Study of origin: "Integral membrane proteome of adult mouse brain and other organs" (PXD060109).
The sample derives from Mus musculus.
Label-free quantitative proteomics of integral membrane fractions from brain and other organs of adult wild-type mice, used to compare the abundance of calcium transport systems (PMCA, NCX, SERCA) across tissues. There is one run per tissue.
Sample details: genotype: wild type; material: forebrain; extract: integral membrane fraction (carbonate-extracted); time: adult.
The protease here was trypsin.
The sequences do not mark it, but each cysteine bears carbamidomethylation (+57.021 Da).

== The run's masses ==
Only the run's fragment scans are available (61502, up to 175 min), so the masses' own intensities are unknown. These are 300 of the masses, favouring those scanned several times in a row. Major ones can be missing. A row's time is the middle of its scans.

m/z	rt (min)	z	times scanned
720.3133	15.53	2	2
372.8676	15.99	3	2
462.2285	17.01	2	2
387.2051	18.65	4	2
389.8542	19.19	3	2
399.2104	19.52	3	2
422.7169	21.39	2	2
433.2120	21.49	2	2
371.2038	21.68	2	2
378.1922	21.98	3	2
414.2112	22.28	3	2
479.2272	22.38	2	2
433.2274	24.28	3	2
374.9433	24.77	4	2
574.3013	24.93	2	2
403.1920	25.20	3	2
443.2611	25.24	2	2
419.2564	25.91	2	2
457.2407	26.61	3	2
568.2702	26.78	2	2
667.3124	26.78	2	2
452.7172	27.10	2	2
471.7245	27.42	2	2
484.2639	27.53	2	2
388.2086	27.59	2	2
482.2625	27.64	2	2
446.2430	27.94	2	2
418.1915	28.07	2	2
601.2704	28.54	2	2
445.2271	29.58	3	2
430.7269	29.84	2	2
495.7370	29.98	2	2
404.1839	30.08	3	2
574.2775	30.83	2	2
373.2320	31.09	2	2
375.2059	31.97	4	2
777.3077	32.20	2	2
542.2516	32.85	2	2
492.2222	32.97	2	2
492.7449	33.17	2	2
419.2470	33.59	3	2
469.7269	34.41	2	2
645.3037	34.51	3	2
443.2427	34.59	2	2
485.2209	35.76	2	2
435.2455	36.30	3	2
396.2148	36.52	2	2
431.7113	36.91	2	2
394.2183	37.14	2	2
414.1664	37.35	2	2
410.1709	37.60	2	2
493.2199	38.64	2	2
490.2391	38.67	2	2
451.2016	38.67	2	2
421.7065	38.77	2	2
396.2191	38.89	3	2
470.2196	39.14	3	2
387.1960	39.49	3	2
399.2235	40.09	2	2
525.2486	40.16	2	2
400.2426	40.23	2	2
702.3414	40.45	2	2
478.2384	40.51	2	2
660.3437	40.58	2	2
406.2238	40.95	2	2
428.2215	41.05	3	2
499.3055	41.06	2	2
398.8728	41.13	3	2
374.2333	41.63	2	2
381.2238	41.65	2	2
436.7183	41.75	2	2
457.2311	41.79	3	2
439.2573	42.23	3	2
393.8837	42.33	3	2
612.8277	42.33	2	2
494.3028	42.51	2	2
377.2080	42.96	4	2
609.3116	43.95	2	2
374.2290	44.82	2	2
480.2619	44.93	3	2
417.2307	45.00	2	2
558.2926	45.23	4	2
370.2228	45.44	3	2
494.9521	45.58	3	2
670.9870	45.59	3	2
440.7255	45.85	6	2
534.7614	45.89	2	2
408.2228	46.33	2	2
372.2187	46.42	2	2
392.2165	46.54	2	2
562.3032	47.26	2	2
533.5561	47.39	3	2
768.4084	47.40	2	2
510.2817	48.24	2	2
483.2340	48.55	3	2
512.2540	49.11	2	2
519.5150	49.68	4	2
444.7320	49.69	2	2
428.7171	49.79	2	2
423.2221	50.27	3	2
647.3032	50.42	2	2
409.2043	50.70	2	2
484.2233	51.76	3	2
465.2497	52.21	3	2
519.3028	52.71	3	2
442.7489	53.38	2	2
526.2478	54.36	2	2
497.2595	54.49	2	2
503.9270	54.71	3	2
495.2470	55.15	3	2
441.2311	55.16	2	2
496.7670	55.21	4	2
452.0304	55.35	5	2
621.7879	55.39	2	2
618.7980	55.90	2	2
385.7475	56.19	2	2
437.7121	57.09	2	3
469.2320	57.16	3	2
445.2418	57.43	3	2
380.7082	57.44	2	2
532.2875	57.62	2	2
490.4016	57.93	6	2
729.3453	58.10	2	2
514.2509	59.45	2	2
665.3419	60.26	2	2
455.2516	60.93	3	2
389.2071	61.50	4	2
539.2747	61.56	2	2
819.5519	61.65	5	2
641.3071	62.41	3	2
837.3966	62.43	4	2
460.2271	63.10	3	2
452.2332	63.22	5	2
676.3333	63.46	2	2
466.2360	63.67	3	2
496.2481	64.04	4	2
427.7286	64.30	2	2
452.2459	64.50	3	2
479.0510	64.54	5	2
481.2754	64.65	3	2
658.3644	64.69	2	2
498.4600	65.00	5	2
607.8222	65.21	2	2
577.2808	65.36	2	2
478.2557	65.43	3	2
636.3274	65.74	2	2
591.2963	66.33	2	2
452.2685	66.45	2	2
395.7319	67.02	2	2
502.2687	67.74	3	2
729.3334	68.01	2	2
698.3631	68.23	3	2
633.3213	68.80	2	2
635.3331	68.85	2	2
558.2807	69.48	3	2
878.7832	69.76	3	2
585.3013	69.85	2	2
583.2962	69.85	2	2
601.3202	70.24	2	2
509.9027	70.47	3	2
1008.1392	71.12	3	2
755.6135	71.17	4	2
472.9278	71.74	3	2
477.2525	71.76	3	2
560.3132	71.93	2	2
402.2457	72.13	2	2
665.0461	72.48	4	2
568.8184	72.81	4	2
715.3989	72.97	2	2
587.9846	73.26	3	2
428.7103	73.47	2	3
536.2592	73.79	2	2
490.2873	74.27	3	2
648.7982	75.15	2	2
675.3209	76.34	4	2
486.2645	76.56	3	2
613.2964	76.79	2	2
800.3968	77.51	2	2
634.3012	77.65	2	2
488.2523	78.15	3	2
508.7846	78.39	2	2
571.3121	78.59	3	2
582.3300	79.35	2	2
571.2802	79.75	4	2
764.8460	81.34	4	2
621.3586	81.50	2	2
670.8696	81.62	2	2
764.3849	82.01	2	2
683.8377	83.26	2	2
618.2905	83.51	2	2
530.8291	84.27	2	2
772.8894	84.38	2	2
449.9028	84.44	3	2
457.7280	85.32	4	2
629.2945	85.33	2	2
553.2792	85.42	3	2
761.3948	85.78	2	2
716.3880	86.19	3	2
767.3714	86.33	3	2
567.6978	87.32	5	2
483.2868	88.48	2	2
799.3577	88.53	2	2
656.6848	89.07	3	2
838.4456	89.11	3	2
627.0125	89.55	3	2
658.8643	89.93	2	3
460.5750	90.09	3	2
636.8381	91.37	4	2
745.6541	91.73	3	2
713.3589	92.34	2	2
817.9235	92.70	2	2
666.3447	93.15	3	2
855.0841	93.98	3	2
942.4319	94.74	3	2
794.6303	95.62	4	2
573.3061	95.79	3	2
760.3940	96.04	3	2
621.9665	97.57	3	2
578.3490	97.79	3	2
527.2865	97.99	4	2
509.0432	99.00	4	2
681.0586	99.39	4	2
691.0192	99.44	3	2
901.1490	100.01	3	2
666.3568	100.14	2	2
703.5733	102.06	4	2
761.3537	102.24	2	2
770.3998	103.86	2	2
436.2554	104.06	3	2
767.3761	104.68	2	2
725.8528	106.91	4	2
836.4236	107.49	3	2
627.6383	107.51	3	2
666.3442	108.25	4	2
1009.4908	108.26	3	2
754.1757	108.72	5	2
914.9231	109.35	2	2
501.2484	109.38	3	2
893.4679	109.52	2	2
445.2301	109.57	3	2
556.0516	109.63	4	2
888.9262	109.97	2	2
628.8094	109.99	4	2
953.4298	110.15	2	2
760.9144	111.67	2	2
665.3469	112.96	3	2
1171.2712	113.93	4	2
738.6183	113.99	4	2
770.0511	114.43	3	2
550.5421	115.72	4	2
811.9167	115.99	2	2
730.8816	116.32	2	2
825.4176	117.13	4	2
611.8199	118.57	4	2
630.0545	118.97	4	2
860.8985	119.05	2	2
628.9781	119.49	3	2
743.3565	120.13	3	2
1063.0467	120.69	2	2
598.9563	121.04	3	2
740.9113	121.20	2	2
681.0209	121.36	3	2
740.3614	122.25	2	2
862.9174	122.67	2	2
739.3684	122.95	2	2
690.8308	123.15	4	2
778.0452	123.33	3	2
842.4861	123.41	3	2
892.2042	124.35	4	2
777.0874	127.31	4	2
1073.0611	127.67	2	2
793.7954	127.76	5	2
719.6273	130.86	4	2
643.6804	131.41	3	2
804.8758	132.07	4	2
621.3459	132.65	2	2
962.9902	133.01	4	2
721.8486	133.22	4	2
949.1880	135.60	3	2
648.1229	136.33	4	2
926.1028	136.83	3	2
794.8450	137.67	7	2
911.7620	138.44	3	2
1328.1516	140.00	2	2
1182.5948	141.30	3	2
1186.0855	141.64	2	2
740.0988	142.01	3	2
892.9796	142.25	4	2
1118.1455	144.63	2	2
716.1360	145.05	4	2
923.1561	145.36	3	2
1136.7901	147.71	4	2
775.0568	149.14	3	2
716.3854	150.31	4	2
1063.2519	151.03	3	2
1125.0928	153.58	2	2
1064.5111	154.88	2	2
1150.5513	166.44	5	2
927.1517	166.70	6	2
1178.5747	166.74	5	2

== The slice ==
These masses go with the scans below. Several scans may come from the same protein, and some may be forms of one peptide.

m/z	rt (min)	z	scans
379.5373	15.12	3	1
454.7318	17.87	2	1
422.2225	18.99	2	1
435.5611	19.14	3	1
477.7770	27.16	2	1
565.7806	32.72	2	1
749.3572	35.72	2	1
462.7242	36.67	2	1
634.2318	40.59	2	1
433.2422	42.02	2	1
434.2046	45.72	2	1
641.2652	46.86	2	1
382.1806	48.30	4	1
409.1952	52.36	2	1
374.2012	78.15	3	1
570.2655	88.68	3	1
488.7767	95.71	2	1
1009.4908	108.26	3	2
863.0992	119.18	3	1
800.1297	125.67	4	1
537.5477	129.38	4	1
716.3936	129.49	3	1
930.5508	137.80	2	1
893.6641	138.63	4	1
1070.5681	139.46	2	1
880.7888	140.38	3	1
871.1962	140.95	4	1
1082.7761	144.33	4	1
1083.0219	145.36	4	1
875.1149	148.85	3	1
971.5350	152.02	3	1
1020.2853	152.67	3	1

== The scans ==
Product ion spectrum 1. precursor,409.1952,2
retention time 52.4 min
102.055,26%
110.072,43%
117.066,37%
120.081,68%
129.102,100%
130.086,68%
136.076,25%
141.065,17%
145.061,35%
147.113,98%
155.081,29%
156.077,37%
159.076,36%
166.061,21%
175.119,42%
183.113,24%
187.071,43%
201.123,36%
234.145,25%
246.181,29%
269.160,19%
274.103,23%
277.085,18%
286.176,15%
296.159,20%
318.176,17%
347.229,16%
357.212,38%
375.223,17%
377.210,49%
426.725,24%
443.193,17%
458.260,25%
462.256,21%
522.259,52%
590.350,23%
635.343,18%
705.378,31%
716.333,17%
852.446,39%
Sequences that fit: none found
A peptide near this m/z would explain some peaks: SGEVFDKDLSK, charge 3, m/z 408.87; its peaks: b2 145.061, y1 147.113, y2 234.145, b3 274.103, y3 347.229, y4 462.256, y5 590.350, y6 705.378, y7 852.446

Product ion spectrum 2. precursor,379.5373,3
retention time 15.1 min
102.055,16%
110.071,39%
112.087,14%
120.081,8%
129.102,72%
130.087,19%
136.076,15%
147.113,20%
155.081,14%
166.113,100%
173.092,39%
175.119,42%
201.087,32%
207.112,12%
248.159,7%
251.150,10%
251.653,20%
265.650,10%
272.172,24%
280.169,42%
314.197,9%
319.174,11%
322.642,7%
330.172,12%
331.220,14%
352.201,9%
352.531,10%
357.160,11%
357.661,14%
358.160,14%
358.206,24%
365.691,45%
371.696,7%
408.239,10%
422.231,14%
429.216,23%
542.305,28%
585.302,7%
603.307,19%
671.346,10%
Sequences that fit:
1. HRVHEALM[Oxidation]K	near certain, 98%
Matched peaks: Imm-E 102.055, Imm-H 110.071, Imm-R-NH3 112.087, y1-H2O 129.102, y1-NH3 130.087, y1 147.113, b4^2 265.650, b5^2 330.172, p-CH4SO^3 358.206, b6^2 365.691, b7^2 422.231

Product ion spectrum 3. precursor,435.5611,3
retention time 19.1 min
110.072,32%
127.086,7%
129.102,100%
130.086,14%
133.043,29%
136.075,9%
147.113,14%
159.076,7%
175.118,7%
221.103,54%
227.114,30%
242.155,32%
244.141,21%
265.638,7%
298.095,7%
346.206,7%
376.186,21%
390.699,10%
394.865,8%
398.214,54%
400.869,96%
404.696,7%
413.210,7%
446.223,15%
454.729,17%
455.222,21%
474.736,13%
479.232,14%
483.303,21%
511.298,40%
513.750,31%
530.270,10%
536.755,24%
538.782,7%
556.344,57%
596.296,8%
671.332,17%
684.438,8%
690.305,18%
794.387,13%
Sequences that fit:
1. LDKGPPHQQER	very likely, 90%
Matched peaks: Imm-H 110.072, y1 175.118, y7^2 446.223, y8^2 474.736, y9-NH3^2 530.270, y9^2 538.782, y10^2 596.296, y6 794.387

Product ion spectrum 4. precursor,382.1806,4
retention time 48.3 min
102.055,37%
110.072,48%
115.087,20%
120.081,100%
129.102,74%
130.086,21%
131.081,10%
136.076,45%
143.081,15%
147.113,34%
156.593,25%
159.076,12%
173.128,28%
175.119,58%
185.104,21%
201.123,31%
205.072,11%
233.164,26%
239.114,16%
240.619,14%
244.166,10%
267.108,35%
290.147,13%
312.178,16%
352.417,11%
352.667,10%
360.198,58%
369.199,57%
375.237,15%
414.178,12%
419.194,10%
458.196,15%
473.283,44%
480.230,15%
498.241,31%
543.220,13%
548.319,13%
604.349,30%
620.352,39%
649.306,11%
Sequences that fit:
1. [Formyl]-THFEKEDLEGHR	likely, 75%
2. T[Formyl]HFEKEDLEGHR	long shot, 10%
Matched peaks (best match): a1 102.055, Imm-H 110.072, Imm-F 120.081, y2^2 156.593, y1 175.119, y3^2 185.104, a2 239.114, y4-H2O^2 240.619, b2 267.108, y2 312.178, y3 369.199, b3 414.178, y7-H2O^2 419.194, b7^2 458.196, y4-H2O 480.230, y4 498.241, b4 543.220

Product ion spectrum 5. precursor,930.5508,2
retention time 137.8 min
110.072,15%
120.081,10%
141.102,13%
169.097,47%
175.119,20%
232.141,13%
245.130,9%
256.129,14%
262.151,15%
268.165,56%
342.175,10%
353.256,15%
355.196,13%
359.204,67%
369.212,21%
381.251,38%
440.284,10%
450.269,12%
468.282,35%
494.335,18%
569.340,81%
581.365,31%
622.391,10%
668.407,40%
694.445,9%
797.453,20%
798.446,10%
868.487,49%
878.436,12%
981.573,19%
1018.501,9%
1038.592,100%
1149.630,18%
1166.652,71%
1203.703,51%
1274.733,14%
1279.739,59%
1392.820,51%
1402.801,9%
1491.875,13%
Sequences that fit:
1. LSPAVLLQGLAEVPIPSR	near certain, 99%
Matched peaks: int. PA-CO 141.102, int. PA 169.097, y1 175.119, int. SPA 256.129, y2 262.151, int. PAV 268.165, y3-NH3 342.175, int. SPAV 355.196, y3 359.204, b4 369.212, int. PAVL 381.251, a5 440.284, b5-H2O 450.269, b5 468.282, int. PAVLL 494.335, y5 569.340, b6 581.365, int. PAVLLQ 622.391, y6 668.407, b7 694.445, y7 797.453, y8 868.487, y9 981.573, y10 1038.592, y11-NH3 1149.630, y11 1166.652, b13-NH3 1274.733, y12 1279.739, y13 1392.820, y14 1491.875

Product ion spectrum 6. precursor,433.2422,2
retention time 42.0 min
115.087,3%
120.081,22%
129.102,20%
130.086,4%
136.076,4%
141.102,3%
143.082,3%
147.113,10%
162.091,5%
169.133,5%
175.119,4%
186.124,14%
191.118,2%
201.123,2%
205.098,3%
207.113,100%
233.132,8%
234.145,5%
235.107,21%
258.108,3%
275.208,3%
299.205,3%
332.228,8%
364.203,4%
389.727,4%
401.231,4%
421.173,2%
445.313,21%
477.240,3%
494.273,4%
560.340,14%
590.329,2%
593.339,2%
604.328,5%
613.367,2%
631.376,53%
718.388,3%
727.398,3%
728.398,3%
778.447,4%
Sequences that fit:
1. SFADIGKK	near certain, 99%
Matched peaks: Imm-F 120.081, y1-H2O 129.102, y1-NH3 130.086, y1 147.113, int. GK 186.124, a2 207.113, b2 235.107, y2 275.208, int. IGK 299.205, y3 332.228, y7^2 389.727, b4 421.173, y4 445.313, y5 560.340, y6-H2O 613.367, y6 631.376, y7 778.447

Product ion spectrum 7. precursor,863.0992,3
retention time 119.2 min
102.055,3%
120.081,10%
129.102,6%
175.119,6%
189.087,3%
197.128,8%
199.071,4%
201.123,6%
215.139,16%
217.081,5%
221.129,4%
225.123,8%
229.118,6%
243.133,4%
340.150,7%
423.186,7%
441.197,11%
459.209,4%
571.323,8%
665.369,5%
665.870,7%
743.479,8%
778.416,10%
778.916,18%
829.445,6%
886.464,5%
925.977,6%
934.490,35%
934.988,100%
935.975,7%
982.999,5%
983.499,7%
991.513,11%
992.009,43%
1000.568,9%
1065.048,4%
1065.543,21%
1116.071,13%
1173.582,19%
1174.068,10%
Sequences that fit:
1. ELDTFNPNTPEWREDVGLVVTR	very likely, 90%
Matched peaks: a1 102.055, Imm-F 120.081, y1 175.119, a2 215.139, b2-H2O 225.123, b2 243.133, b3-H2O 340.150, b4-H2O 441.197, b4 459.209, y11^2 665.369, y11^2 M+1 665.870, y7 743.479, y13^2 778.416, y13^2 M+1 778.916, y16-NH3^2 925.977, y16^2 934.490, y17-NH3^2 982.999, y17-NH3^2 M+1 983.499, y17^2 991.513, y18^2 1065.048

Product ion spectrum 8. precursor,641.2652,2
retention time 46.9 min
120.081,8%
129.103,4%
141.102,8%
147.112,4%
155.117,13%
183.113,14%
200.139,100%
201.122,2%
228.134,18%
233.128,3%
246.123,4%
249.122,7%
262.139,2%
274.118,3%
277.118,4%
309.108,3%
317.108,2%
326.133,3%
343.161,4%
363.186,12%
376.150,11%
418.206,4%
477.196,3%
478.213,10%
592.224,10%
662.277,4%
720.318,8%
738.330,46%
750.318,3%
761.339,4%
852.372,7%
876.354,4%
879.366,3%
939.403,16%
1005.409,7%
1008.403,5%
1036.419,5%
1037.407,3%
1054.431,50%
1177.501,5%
Sequences that fit:
1. FEEDVEDGGER	very likely, 90%
Matched peaks: Imm-F 120.081, a2 249.122, b2 277.118, y4 418.206, y6 662.277, y7 761.339, y8 876.354, y9 1005.409
Another precursor seems to contribute: NIDSNPYDTDK, charge 2, m/z 641.28; its peaks: y1 147.112, b2 228.134, y2 262.139, b3 343.161, y3 363.186, y4 478.213, y6 738.330, y7 852.372, y8 939.403, y9 1054.431

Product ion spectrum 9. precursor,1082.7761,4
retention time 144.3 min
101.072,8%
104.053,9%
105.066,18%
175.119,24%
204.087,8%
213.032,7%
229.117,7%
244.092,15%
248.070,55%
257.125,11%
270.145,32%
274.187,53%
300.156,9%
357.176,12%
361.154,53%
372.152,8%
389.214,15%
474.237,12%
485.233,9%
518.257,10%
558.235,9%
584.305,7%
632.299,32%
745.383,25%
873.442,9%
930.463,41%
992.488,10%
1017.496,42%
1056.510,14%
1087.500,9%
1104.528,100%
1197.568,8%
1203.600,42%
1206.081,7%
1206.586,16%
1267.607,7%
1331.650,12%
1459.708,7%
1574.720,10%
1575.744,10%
Sequences that fit:
1. SCILNGTVLLDMHANTIEEIADMVLDQQVSSGQLNEDVR	near certain, 99%
Matched peaks: Imm-Q 101.072, Imm-M 104.053, y1 175.119, int. LD 229.117, int. DQ 244.092, b2 248.070, int. QQ 257.125, y2 274.187, int. IAD 300.156, int. LDQ 357.176, b3 361.154, int. DQQ 372.152, y3 389.214, b4 474.237, int. LDQQ 485.233, y4 518.257, y5 632.299, y6 745.383, y7 873.442, y8 930.463, y9 1017.496, b19^2 1056.510, y10-NH3 1087.500, y10 1104.528, b22-NH3^2 1197.568, y11 1203.600, b22^2 1206.081, b22^2 M+1 1206.586, y12 1331.650, y13 1459.708

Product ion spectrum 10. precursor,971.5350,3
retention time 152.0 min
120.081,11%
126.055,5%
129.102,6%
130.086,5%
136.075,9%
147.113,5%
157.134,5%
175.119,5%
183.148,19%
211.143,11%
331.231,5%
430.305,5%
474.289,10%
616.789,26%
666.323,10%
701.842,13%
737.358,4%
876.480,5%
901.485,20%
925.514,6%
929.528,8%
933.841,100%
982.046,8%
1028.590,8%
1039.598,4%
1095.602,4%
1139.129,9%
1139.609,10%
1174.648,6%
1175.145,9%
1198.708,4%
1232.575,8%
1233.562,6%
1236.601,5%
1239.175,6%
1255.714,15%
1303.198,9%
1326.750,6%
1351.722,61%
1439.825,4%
Sequences that fit:
1. IPPGAEASNILVGELEFLDRTVVAFVR	very likely, 90%
Matched peaks: Imm-F 120.081, y1 175.119, a2 183.148, b2 211.143, y8^2 474.289, y25^3 901.485, y16^2 925.514, y26^3 933.841, y17^2 982.046, y19^2 1095.602, y20^2 1139.129, y21^2 1174.648, y21^2 M+1 1175.145, y22^2 1239.175, y24^2 1303.198, y25^2 1351.722

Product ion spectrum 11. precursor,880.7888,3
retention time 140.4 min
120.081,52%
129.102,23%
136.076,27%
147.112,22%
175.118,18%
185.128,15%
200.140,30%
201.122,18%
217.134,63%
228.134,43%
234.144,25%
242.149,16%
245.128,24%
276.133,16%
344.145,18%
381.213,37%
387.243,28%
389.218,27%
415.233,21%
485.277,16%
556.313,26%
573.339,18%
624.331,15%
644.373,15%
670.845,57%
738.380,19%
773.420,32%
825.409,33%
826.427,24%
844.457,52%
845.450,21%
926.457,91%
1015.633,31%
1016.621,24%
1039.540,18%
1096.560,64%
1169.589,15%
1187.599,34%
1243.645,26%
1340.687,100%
Sequences that fit:
1. QFLLAAEAIDDIPFGITSNSGVFSK	near certain, 99%
Matched peaks: Imm-F 120.081, y1-H2O 129.102, y1 147.112, int. LA 185.128, int. PF-CO 217.134, y2 234.144, int. PF 245.128, b2 276.133, int. IDD 344.145, y3 381.213, b3 389.218, int. IPFG 415.233, b4-NH3 485.277, b5-NH3 556.313, b5 573.339, y6 624.331, b6 644.373, y13^2 670.845, y7 738.380, b7 773.420, y8 825.409, b8 844.457, y9 926.457, y10 1039.540, y11 1096.560, b11-H2O 1169.589, b11 1187.599, y12 1243.645, y13 1340.687

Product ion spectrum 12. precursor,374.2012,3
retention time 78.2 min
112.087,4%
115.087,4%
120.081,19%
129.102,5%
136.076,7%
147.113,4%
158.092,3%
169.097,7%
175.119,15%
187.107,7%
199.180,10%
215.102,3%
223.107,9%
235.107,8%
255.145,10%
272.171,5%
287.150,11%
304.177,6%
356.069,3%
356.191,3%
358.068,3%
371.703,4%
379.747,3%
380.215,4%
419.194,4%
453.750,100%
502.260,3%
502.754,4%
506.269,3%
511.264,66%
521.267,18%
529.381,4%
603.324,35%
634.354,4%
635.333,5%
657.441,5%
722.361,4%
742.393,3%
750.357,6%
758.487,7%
Sequences that fit:
1. VDFRPSFPR	near certain, 99%
Matched peaks: Imm-R-NH3 112.087, Imm-F 120.081, y1-NH3 158.092, y1 175.119, a2 187.107, b2 215.102, int. SF 235.107, y2-NH3 255.145, y2 272.171, int. FR 304.177, y6-NH3^2 371.703, y6^2 380.215, y7^2 453.750, y8-H2O^2 502.260, y8-NH3^2 502.754, y4 506.269, y8^2 511.264, y5 603.324, y6-NH3 742.393

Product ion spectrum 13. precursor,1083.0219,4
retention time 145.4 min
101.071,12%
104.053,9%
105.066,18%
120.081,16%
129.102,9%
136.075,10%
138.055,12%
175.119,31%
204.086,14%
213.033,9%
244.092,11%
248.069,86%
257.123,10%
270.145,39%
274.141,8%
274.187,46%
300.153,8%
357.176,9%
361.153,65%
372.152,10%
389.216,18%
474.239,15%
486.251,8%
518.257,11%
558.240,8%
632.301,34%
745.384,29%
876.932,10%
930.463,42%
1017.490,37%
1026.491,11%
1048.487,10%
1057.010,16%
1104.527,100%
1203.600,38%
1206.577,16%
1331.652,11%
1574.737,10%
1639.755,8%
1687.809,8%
Compared with scan 9, the neutral mass is about 0.98 Da heavier. The peaks in common include scan 9's y4, y5, y6, y8, y9, y10, y11 and y12. Shifted by that mass, divided by the ion's charge: scan 9's b19^2 to 1057.010, b22^2 to 1206.577.
Sequences that fit:
1. SCILN[Deamidated]GTVLLDMHANTIEEIADMVLDQQVSSGQLNEDVR	toss-up, 55%
2. SCILNGTVLLDMHAN[Deamidated]TIEEIADMVLDQQVSSGQLNEDVR	long shot, 15%
Matched peaks (best match): Imm-Q 101.071, Imm-M 104.053, y1 175.119, int. DQ 244.092, b2 248.069, int. QQ 257.123, int. VSS 274.141, y2 274.187, int. IAD 300.153, int. LDQ 357.176, b3 361.153, int. DQQ 372.152, y3 389.216, b4 474.239, y4 518.257, y5 632.301, y6 745.384, y8 930.463, y9 1017.490, b19-NH3^2 1048.487, b19^2 1057.010, y10 1104.527, y11 1203.600, b22^2 1206.577, y12 1331.652, y14 1574.737, y15 1687.809

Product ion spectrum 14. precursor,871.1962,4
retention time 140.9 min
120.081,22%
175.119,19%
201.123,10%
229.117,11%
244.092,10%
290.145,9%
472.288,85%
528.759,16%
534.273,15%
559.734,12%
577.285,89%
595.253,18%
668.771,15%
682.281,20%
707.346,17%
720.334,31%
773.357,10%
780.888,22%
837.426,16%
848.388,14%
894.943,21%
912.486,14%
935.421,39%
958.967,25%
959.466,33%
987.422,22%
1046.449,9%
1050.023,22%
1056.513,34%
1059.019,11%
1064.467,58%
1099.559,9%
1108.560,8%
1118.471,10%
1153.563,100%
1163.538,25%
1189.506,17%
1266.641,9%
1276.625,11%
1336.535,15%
Sequences that fit:
1. AKDRNDLVSGIDEFLDQVTVLPPGEWDPSIR	very likely, 90%
Matched peaks: Imm-F 120.081, y1 175.119, int. VT 201.123, int. DL 229.117, int. DQ 244.092, y4 472.288, y9^2 528.759, y10^2 577.285, int. PPGEWD 682.281, b13^2 707.346, b14^2 780.888, b15^2 837.426, b16^2 894.943, b8 912.486, b17^2 958.967, y8 959.466, b19-H2O^2 1050.023, y9 1056.513, b19^2 1059.019, y19^2 1099.559, b20^2 1108.560, y10 1153.563, y11 1266.641, y23-H2O^2 1276.625

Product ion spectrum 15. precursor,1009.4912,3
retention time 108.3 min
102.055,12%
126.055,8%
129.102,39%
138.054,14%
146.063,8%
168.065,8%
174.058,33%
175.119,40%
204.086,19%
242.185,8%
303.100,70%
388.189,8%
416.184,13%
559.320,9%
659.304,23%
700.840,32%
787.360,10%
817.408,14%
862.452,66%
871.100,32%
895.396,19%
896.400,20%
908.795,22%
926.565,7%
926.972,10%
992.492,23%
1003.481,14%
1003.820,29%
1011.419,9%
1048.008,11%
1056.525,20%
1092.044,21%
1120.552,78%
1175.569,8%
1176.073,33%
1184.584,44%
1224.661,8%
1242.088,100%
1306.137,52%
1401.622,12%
Sequences that fit:
1. [Acetyl]-MEIKDQGAQMEPLLPTRNDEEAVVDR	near certain, 99%
Matched peaks: Imm-E 102.055, a1 146.063, b1 174.058, y1 175.119, int. IK 242.185, b2 303.100, a3 388.189, b3 416.184, y5 559.320, b5 659.304, y12^2 700.840, b6 787.360, y7 817.408, y15^2 862.452, y23^3 871.100, y24^3 908.795, y16^2 926.972, y17^2 992.492, p-H2O^3 1003.481, p-NH3^3 1003.820, b18^2 1048.008, y18^2 1056.525, y19^2 1092.044, y20^2 1120.552, y21-H2O^2 1175.569, y21-NH3^2 1176.073, y21^2 1184.584, y22^2 1242.088, y23^2 1306.137

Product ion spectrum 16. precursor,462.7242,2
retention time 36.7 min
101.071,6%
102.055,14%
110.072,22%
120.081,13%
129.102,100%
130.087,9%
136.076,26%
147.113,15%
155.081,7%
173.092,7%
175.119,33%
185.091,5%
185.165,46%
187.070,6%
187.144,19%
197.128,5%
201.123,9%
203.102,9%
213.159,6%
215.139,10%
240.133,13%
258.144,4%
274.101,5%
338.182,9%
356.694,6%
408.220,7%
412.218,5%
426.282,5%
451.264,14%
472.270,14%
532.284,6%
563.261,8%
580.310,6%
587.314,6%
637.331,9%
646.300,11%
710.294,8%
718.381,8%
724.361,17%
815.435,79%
Sequences that fit:
1. EASGELYR	near certain, 99%
Matched peaks: a1 102.055, Imm-Y 136.076, a2 173.092, y1 175.119, int. SGE 274.101, y2 338.182, y3 451.264, y4 580.310, y5 637.331, y6 724.361

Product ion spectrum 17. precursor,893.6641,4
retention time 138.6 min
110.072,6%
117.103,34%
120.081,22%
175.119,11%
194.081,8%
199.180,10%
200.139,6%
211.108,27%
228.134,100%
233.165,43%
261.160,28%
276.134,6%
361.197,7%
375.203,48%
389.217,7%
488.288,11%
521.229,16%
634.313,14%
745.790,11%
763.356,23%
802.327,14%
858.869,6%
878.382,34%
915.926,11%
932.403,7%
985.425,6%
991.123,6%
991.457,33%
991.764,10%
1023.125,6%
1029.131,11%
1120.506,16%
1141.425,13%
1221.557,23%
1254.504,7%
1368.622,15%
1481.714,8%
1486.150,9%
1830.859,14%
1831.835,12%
Sequences that fit:
1. VQFILGTEDDDEEHLPHDLFTELDEICWR	near certain, 99%
Matched peaks: Imm-H 110.072, Imm-F 120.081, y1 175.119, a2 200.139, b2-NH3 211.108, b2 228.134, int. FI-CO 233.165, int. FI 261.160, int. QF 276.134, y2 361.197, b3 375.203, int. QFI 389.217, b4 488.288, y3 521.229, y4 634.313, y5 763.356, y6 878.382, y14^2 915.926, y7 991.457, y8 1120.506, y9 1221.557, y10 1368.622, y11 1481.714, y24^2 1486.150, y14 1830.859

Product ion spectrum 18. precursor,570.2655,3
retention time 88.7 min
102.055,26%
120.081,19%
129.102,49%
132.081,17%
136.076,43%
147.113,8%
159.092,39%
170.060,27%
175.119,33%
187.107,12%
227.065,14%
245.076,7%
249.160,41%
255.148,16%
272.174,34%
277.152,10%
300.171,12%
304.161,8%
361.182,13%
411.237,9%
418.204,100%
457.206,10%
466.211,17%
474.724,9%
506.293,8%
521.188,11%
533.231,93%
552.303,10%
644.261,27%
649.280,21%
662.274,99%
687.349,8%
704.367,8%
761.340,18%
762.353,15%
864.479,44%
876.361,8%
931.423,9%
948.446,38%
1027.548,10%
Relative to scan 8, this peptide measures about 427.26 Da heavier. Recurring here: scan 8's y4, y6, y7 and y8.
Sequences that fit:
1. WLKFEEDVEDGGER	near certain, 99%
Matched peaks: Imm-E 102.055, Imm-F 120.081, Imm-W 159.092, y1 175.119, int. ED-H2O 227.065, int. ED 245.076, a2 272.174, b2 300.171, y2 304.161, y3 361.182, b3-NH3 411.237, y4 418.204, b7-NH3^2 466.211, b7^2 474.724, int. FEED 521.188, y5 533.231, y6-H2O 644.261, y6 662.274, b5-NH3 687.349, y7 761.340, y8 876.361, b7-NH3 931.423, b7 948.446

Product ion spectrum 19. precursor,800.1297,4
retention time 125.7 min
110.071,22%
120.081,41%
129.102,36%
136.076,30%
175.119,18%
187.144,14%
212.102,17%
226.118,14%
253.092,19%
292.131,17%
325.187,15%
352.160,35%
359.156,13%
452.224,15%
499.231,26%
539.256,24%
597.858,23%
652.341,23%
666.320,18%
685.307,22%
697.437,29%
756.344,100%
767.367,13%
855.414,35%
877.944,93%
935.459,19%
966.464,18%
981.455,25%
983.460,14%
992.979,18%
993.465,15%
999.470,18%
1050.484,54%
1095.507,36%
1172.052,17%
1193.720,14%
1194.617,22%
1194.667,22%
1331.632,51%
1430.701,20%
Sequences that fit:
1. DHVFWAVSGVDDDPNLVHVEAQDLSGGYR	near certain, 99%
Matched peaks: Imm-H 110.071, Imm-F 120.081, Imm-Y 136.076, y1 175.119, int. PN 212.102, b2 253.092, int. PNL 325.187, b3 352.160, int. SGVD 359.156, y4 452.224, b4 499.231, y5 539.256, y6 652.341, y12^2 666.320, b5 685.307, b6 756.344, y7 767.367, b7 855.414, y16^2 877.944, y17^2 935.459, y9 966.464, b9-H2O 981.455, y18^2 992.979, b18-H2O^2 993.465, b9 999.470, y19^2 1050.484, y10 1095.507, y22^2 1172.052, y12 1331.632, y13 1430.701

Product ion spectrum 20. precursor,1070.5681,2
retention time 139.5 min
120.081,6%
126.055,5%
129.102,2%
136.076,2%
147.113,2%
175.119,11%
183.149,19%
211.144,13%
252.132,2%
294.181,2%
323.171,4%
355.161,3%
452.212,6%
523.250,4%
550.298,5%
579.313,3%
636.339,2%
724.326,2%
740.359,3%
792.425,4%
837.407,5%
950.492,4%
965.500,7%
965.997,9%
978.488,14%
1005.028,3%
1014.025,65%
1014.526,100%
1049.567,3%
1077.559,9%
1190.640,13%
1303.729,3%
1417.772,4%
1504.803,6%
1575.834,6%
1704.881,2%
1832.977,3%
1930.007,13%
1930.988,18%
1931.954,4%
Compared with scan 10, the neutral mass is about 772.46 Da lighter. The peaks in common include scan 10's b2 and y1. Moved by the same mass, divided by the ion's charge: scan 10's y25^2 to 965.500 (y18^2 here).
Sequences that fit:
1. IPPGAEASNILVGELEFLDR	near certain, 99%
Matched peaks: Imm-F 120.081, y1 175.119, a2 183.149, b2 211.144, int. PPG 252.132, int. PPGA 323.171, int. PGAE 355.161, int. PPGAE 452.212, int. PPGAEA 523.250, y4 550.298, b7 636.339, y6 792.425, b9 837.407, b10 950.492, y18^2 965.500, y18^2 M+1 965.997, y8 978.488, y19-H2O^2 1005.028, y19^2 1014.025, y19^2 M+1 1014.526, y9 1077.559, y10 1190.640, y11 1303.729, y12 1417.772, y13 1504.803, y14 1575.834, y15 1704.881, b18-H2O 1832.977, y18 1930.007

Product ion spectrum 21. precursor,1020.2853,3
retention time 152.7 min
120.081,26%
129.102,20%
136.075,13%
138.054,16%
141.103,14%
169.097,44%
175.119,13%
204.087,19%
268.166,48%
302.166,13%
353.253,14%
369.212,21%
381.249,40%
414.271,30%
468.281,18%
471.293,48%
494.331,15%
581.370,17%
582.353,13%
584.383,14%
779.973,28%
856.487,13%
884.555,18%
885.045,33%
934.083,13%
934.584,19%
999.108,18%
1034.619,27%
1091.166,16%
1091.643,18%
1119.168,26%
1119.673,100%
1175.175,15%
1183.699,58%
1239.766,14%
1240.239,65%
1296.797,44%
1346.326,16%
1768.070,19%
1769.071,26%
Against scan 5, this peptide measures about 1198.75 Da heavier. The peaks in common include that scan's b4, b5 and b6. Shifted by that mass: scan 5's y5 to 1768.070 (y16 here).
Sequences that fit:
1. LSPAVLLQGLAEVPIPSRFLFILLGPLGK	very likely, 90%
Matched peaks: Imm-F 120.081, y1-H2O 129.102, int. PAV 268.166, b4 369.212, int. PAVL 381.249, y4 414.271, b5 468.281, y5 471.293, int. PAVLL 494.331, b6 581.370, y6 584.383, y16^2 884.555, y17^2 934.083, y17^2 M+1 934.584, y21^2 1119.168, y23^2 1239.766, y16 1768.070, y16 M+1 1769.071

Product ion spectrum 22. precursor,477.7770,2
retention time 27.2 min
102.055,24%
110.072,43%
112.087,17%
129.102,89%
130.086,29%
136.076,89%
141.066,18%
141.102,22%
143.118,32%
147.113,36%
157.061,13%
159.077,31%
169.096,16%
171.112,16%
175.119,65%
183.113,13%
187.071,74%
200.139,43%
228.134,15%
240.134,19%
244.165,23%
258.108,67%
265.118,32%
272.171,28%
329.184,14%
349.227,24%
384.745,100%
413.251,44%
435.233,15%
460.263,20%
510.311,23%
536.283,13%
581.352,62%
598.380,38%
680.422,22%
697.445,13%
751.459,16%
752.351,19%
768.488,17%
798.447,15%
Sequences that fit:
1. GEAVAVRPR	near certain, 99%
Matched peaks: Imm-E 102.055, Imm-R-NH3 112.087, int. AV-CO 143.118, a2 159.077, int. AV 171.112, y1 175.119, b2 187.071, b3 258.108, y2 272.171, y6^2 349.227, y7^2 384.745, y4-NH3 510.311, y5-NH3 581.352, y5 598.380, y6-NH3 680.422, y6 697.445, y7-NH3 751.459, y7 768.488

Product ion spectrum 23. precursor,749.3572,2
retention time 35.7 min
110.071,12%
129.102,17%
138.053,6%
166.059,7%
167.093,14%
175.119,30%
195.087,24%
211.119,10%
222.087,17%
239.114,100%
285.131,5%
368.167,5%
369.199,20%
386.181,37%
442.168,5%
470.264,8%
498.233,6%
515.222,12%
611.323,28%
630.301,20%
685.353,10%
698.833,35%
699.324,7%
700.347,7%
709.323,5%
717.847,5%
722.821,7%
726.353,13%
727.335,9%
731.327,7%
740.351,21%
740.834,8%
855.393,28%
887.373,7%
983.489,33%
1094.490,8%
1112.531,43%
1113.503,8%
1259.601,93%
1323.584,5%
Sequences that fit:
1. THFEKEDLEGHR	near certain, 99%
Matched peaks: Imm-H 110.071, int. GH-CO 167.093, y1 175.119, int. GH 195.087, a2 211.119, b2 239.114, b3-H2O 368.167, y3 369.199, b3 386.181, y4 498.233, b4 515.222, y5 611.323, y10^2 630.301, y11^2 698.833, y6-NH3 709.323, y6 726.353, p-H2O^2 740.351, p-NH3^2 740.834, y7 855.393, y8 983.489, y9 1112.531, y10 1259.601, b11 1323.584

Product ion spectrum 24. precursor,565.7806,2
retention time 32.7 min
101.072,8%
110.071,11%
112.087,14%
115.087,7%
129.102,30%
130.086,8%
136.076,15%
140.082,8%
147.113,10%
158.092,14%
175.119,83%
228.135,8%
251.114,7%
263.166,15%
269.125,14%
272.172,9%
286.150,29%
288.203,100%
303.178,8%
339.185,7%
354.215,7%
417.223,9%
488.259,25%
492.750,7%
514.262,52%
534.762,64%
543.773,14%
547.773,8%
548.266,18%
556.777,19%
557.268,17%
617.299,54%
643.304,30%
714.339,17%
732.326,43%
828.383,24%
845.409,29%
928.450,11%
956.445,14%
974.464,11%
Sequences that fit: none found

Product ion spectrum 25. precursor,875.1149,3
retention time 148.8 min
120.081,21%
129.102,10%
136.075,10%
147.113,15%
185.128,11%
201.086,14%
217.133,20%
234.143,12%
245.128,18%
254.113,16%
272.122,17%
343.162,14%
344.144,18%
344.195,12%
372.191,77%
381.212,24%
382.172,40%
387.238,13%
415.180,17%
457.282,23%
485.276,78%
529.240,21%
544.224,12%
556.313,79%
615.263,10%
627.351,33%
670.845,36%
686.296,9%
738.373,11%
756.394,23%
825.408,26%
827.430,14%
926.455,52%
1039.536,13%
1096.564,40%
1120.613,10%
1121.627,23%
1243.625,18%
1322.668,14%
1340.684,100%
Relative to scan 11, this peptide measures about 17.02 Da lighter. The peaks in common include that scan's y7, y8, y9, y10, y11, y12, y13 and y13^2. Shifted by that mass: scan 11's b3 to 372.191, b5 to 556.313, b6 to 627.351, b7 to 756.394, b8 to 827.430.
Sequences that fit:
1. [Gln->pyro-Glu]-QFLLAAEAIDDIPFGITSNSGVFSK	near certain, 99%
Matched peaks: Imm-F 120.081, y1-H2O 129.102, y1 147.113, int. LA 185.128, int. AE 201.086, int. PF-CO 217.133, y2 234.143, int. PF 245.128, int. AAE-H2O 254.113, int. AAE 272.122, int. AAEA 343.162, int. IDD 344.144, a3 344.195, b3 372.191, y3 381.212, int. AIDD 415.180, a4 457.282, b4 485.276, b5 556.313, b6 627.351, y13^2 670.845, y7 738.373, b7 756.394, y8 825.408, b8 827.430, y9 926.455, y10 1039.536, y11 1096.564, y12 1243.625, y13-H2O 1322.668, y13 1340.684

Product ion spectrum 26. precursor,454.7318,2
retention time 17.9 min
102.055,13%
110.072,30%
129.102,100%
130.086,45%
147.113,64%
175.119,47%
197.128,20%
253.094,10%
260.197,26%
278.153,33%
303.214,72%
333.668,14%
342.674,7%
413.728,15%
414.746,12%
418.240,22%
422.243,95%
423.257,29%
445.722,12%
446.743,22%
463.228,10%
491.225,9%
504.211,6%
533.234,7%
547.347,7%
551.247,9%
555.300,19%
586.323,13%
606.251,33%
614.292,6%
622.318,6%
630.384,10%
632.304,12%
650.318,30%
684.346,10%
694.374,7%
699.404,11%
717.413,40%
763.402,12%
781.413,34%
Sequences that fit:
1. [Gln->pyro-Glu]-QIEHDKR	near certain, 99%
Matched peaks: Imm-E 102.055, Imm-H 110.072, y1 175.119, a2 197.128, y4^2 278.153, y2 303.214, y5-H2O^2 333.668, y5^2 342.674, y3 418.240, a4 463.228, b4 491.225, y4 555.300, b5 606.251, y5 684.346

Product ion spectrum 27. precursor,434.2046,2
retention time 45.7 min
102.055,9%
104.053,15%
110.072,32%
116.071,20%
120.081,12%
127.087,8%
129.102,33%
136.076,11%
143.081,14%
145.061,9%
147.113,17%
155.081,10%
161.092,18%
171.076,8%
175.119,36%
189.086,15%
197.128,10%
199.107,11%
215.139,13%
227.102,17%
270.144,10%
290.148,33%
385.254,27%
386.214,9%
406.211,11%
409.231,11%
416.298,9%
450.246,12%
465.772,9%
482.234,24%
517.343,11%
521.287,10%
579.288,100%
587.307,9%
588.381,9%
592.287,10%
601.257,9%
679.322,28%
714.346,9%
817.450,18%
Sequences that fit:
1. STSWCVK	very likely, 95%
Matched peaks: y1-H2O 129.102, y1 147.113, a2 161.092, b2-H2O 171.076, b2 189.086, y3 406.211, y4 592.287, y5 679.322
Another precursor seems to contribute: SGPELGGDATIRK, charge 3, m/z 434.23; its peaks: b2 145.061, y3 416.298, y4 517.343, y5 588.381, y8 817.450

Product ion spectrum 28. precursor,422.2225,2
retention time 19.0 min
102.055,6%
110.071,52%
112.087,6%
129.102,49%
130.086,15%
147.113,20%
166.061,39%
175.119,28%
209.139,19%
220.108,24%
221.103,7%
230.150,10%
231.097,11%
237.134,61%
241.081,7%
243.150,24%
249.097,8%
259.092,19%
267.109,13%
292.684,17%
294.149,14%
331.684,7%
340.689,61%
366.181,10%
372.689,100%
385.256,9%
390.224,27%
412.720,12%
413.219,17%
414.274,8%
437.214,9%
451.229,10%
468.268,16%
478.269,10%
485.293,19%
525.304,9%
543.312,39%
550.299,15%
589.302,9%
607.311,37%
Sequences that fit:
1. VHEALM[Oxidation]K	near certain, 99%
Matched peaks: Imm-E 102.055, Imm-H 110.071, y1-H2O 129.102, y1-NH3 130.086, y1 147.113, a2 209.139, y2-CH4SO 230.150, b2 237.134, int. HE-H2O 249.097, int. HE 267.109, y2 294.149, y6-CH4SO^2 340.689, b3 366.181, y6^2 372.689, p-CH4SO^2 390.224, p-H2O^2 413.219, y4-CH4SO 414.274, b4 437.214, int. HEAL 451.229, y4 478.269, y5-CH4SO 543.312, b5 550.299, y5-H2O 589.302, y5 607.311

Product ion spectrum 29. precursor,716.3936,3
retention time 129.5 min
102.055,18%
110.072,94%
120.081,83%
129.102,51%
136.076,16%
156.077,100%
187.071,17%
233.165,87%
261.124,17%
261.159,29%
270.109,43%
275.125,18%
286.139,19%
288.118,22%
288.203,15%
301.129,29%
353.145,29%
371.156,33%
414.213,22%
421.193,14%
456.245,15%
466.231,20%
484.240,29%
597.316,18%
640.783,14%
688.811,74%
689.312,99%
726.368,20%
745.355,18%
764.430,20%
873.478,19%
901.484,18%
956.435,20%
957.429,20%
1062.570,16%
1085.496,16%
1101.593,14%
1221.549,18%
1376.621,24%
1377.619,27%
Sequences that fit:
1. WSKPYVATLSLHSLFELR	very likely, 90%
Matched peaks: Imm-E 102.055, Imm-H 110.072, Imm-F 120.081, Imm-Y 136.076, y2 288.203, y6 764.430, y15^2 873.478, y7 901.484, y9 1101.593

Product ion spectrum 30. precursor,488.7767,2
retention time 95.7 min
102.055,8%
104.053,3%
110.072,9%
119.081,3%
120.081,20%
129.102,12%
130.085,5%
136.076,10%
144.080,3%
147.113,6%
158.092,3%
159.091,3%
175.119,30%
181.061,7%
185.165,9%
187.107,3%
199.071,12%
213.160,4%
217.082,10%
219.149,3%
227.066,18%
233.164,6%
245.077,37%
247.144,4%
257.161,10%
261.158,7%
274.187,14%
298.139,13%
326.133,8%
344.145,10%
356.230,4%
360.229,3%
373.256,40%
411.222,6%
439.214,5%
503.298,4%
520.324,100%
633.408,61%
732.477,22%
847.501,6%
Sequences that fit:
1. EDVLFVVR	near certain, 99%
Matched peaks: a1 102.055, Imm-F 120.081, y1-NH3 158.092, y1 175.119, int. VL-CO 185.165, int. VL 213.160, a2 217.082, int. FV-CO 219.149, b2-H2O 227.066, int. LF-CO 233.164, b2 245.077, int. FV 247.144, y2-NH3 257.161, int. LF 261.158, y2 274.187, b3-H2O 326.133, b3 344.145, y3-NH3 356.230, int. VLF 360.229, y3 373.256, b4-H2O 439.214, y4-NH3 503.298, y4 520.324, y5 633.408, y6 732.477, y7 847.501

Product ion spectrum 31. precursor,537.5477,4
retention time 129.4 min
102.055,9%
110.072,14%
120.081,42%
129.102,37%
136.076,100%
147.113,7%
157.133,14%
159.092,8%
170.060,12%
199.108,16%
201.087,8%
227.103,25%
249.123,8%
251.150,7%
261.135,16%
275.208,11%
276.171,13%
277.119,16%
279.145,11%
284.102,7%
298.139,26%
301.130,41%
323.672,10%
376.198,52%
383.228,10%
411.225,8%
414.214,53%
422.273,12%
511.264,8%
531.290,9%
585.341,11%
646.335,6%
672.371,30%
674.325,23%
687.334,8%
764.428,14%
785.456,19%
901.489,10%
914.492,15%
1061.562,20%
Sequences that fit:
1. WSKPYVATLSLHSLFELR	toss-up, 60%
Matched peaks: Imm-E 102.055, Imm-H 110.072, Imm-F 120.081, Imm-Y 136.076, Imm-W 159.092, y6 764.428, y7 901.489

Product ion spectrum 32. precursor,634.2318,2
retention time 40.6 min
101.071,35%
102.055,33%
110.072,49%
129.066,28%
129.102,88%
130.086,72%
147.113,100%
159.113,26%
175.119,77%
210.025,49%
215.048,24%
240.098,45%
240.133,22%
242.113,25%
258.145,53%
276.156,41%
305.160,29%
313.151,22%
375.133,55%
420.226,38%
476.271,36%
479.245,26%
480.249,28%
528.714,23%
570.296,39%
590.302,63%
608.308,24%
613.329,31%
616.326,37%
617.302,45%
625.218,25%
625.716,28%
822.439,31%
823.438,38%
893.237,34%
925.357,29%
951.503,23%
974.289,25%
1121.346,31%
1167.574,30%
Sequences that fit: unassigned

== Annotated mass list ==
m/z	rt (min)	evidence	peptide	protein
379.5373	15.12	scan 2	HRVHEALM[Oxidation]K	Slc4a10
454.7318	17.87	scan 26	[Gln->pyro-Glu]-QIEHDKR	Rap1gds1
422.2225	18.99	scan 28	VHEALM[Oxidation]K	Slc4a10
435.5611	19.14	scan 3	LDKGPPHQQER	Slc4a10
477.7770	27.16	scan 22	GEAVAVRPR	Sorcs2
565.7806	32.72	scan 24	no label	-
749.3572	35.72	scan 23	THFEKEDLEGHR	Slc4a10
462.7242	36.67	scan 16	EASGELYR	Kirrel3
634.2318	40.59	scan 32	no label	-
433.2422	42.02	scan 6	SFADIGKK	Slc4a10 (or a close relative)
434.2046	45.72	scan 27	STSWCVK	Sorcs2
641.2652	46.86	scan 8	FEEDVEDGGER	Slc4a10 (or a close relative)
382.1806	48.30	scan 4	[Formyl]-THFEKEDLEGHR (site uncertain)	Slc4a10
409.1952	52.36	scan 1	no label	-
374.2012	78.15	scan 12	VDFRPSFPR	Sorcs2
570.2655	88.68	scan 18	WLKFEEDVEDGGER	Slc4a10 (or a close relative)
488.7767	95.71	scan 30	EDVLFVVR	Sorcs2
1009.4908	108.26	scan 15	[Acetyl]-MEIKDQGAQMEPLLPTRNDEEAVVDR	Slc4a10
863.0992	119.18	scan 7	ELDTFNPNTPEWREDVGLVVTR	Sorcs2
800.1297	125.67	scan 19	DHVFWAVSGVDDDPNLVHVEAQDLSGGYR	Sorcs2
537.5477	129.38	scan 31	WSKPYVATLSLHSLFELR (uncertain)	Slc4a10 (or a close relative), if the peptide is right
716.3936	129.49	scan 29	WSKPYVATLSLHSLFELR	Slc4a10 (or a close relative)
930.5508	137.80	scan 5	LSPAVLLQGLAEVPIPSR	Slc4a10
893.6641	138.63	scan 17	VQFILGTEDDDEEHLPHDLFTELDEICWR	Slc4a10
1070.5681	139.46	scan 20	IPPGAEASNILVGELEFLDR	Slc4a10
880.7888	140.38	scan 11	QFLLAAEAIDDIPFGITSNSGVFSK	P4hb
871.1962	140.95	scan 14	AKDRNDLVSGIDEFLDQVTVLPPGEWDPSIR	Slc4a10
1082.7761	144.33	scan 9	SCILNGTVLLDMHANTIEEIADMVLDQQVSSGQLNEDVR	Slc4a10
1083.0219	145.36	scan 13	SCILN[Deamidated]GTVLLDMHANTIEEIADMVLDQQVSSGQLNEDVR (uncertain)	Slc4a10, if the peptide is right
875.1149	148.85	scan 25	[Gln->pyro-Glu]-QFLLAAEAIDDIPFGITSNSGVFSK	P4hb
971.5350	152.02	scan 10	IPPGAEASNILVGELEFLDRTVVAFVR	Slc4a10
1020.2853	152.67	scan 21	LSPAVLLQGLAEVPIPSRFLFILLGPLGK	Slc4a10

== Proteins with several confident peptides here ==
- Scans 2, 3, 4, 5, 6, 8, 9, 10, 14, 15, 17, 18, 20, 21, 23, 28 and 29: 16 peptides of Sodium-driven chloride bicarbonate exchanger (Slc4a10, Q5DTL9). These scans cover residues 1-26, 35-46, 99-127, 140-219, 238-245, 305-315, 325-380 and 407-437 of its 1118 residues. 4 of the peptides could also come from a close relative. Scans 13 and 31 may belong here too.
- Scans 7, 12, 19, 22, 27 and 30: 6 peptides of VPS10 domain-containing receptor SorCS2 (Sorcs2, Q9EPR5). These scans cover residues 292-320, 639-647, 680-686, 789-805 and 969-990 of its 1159 residues.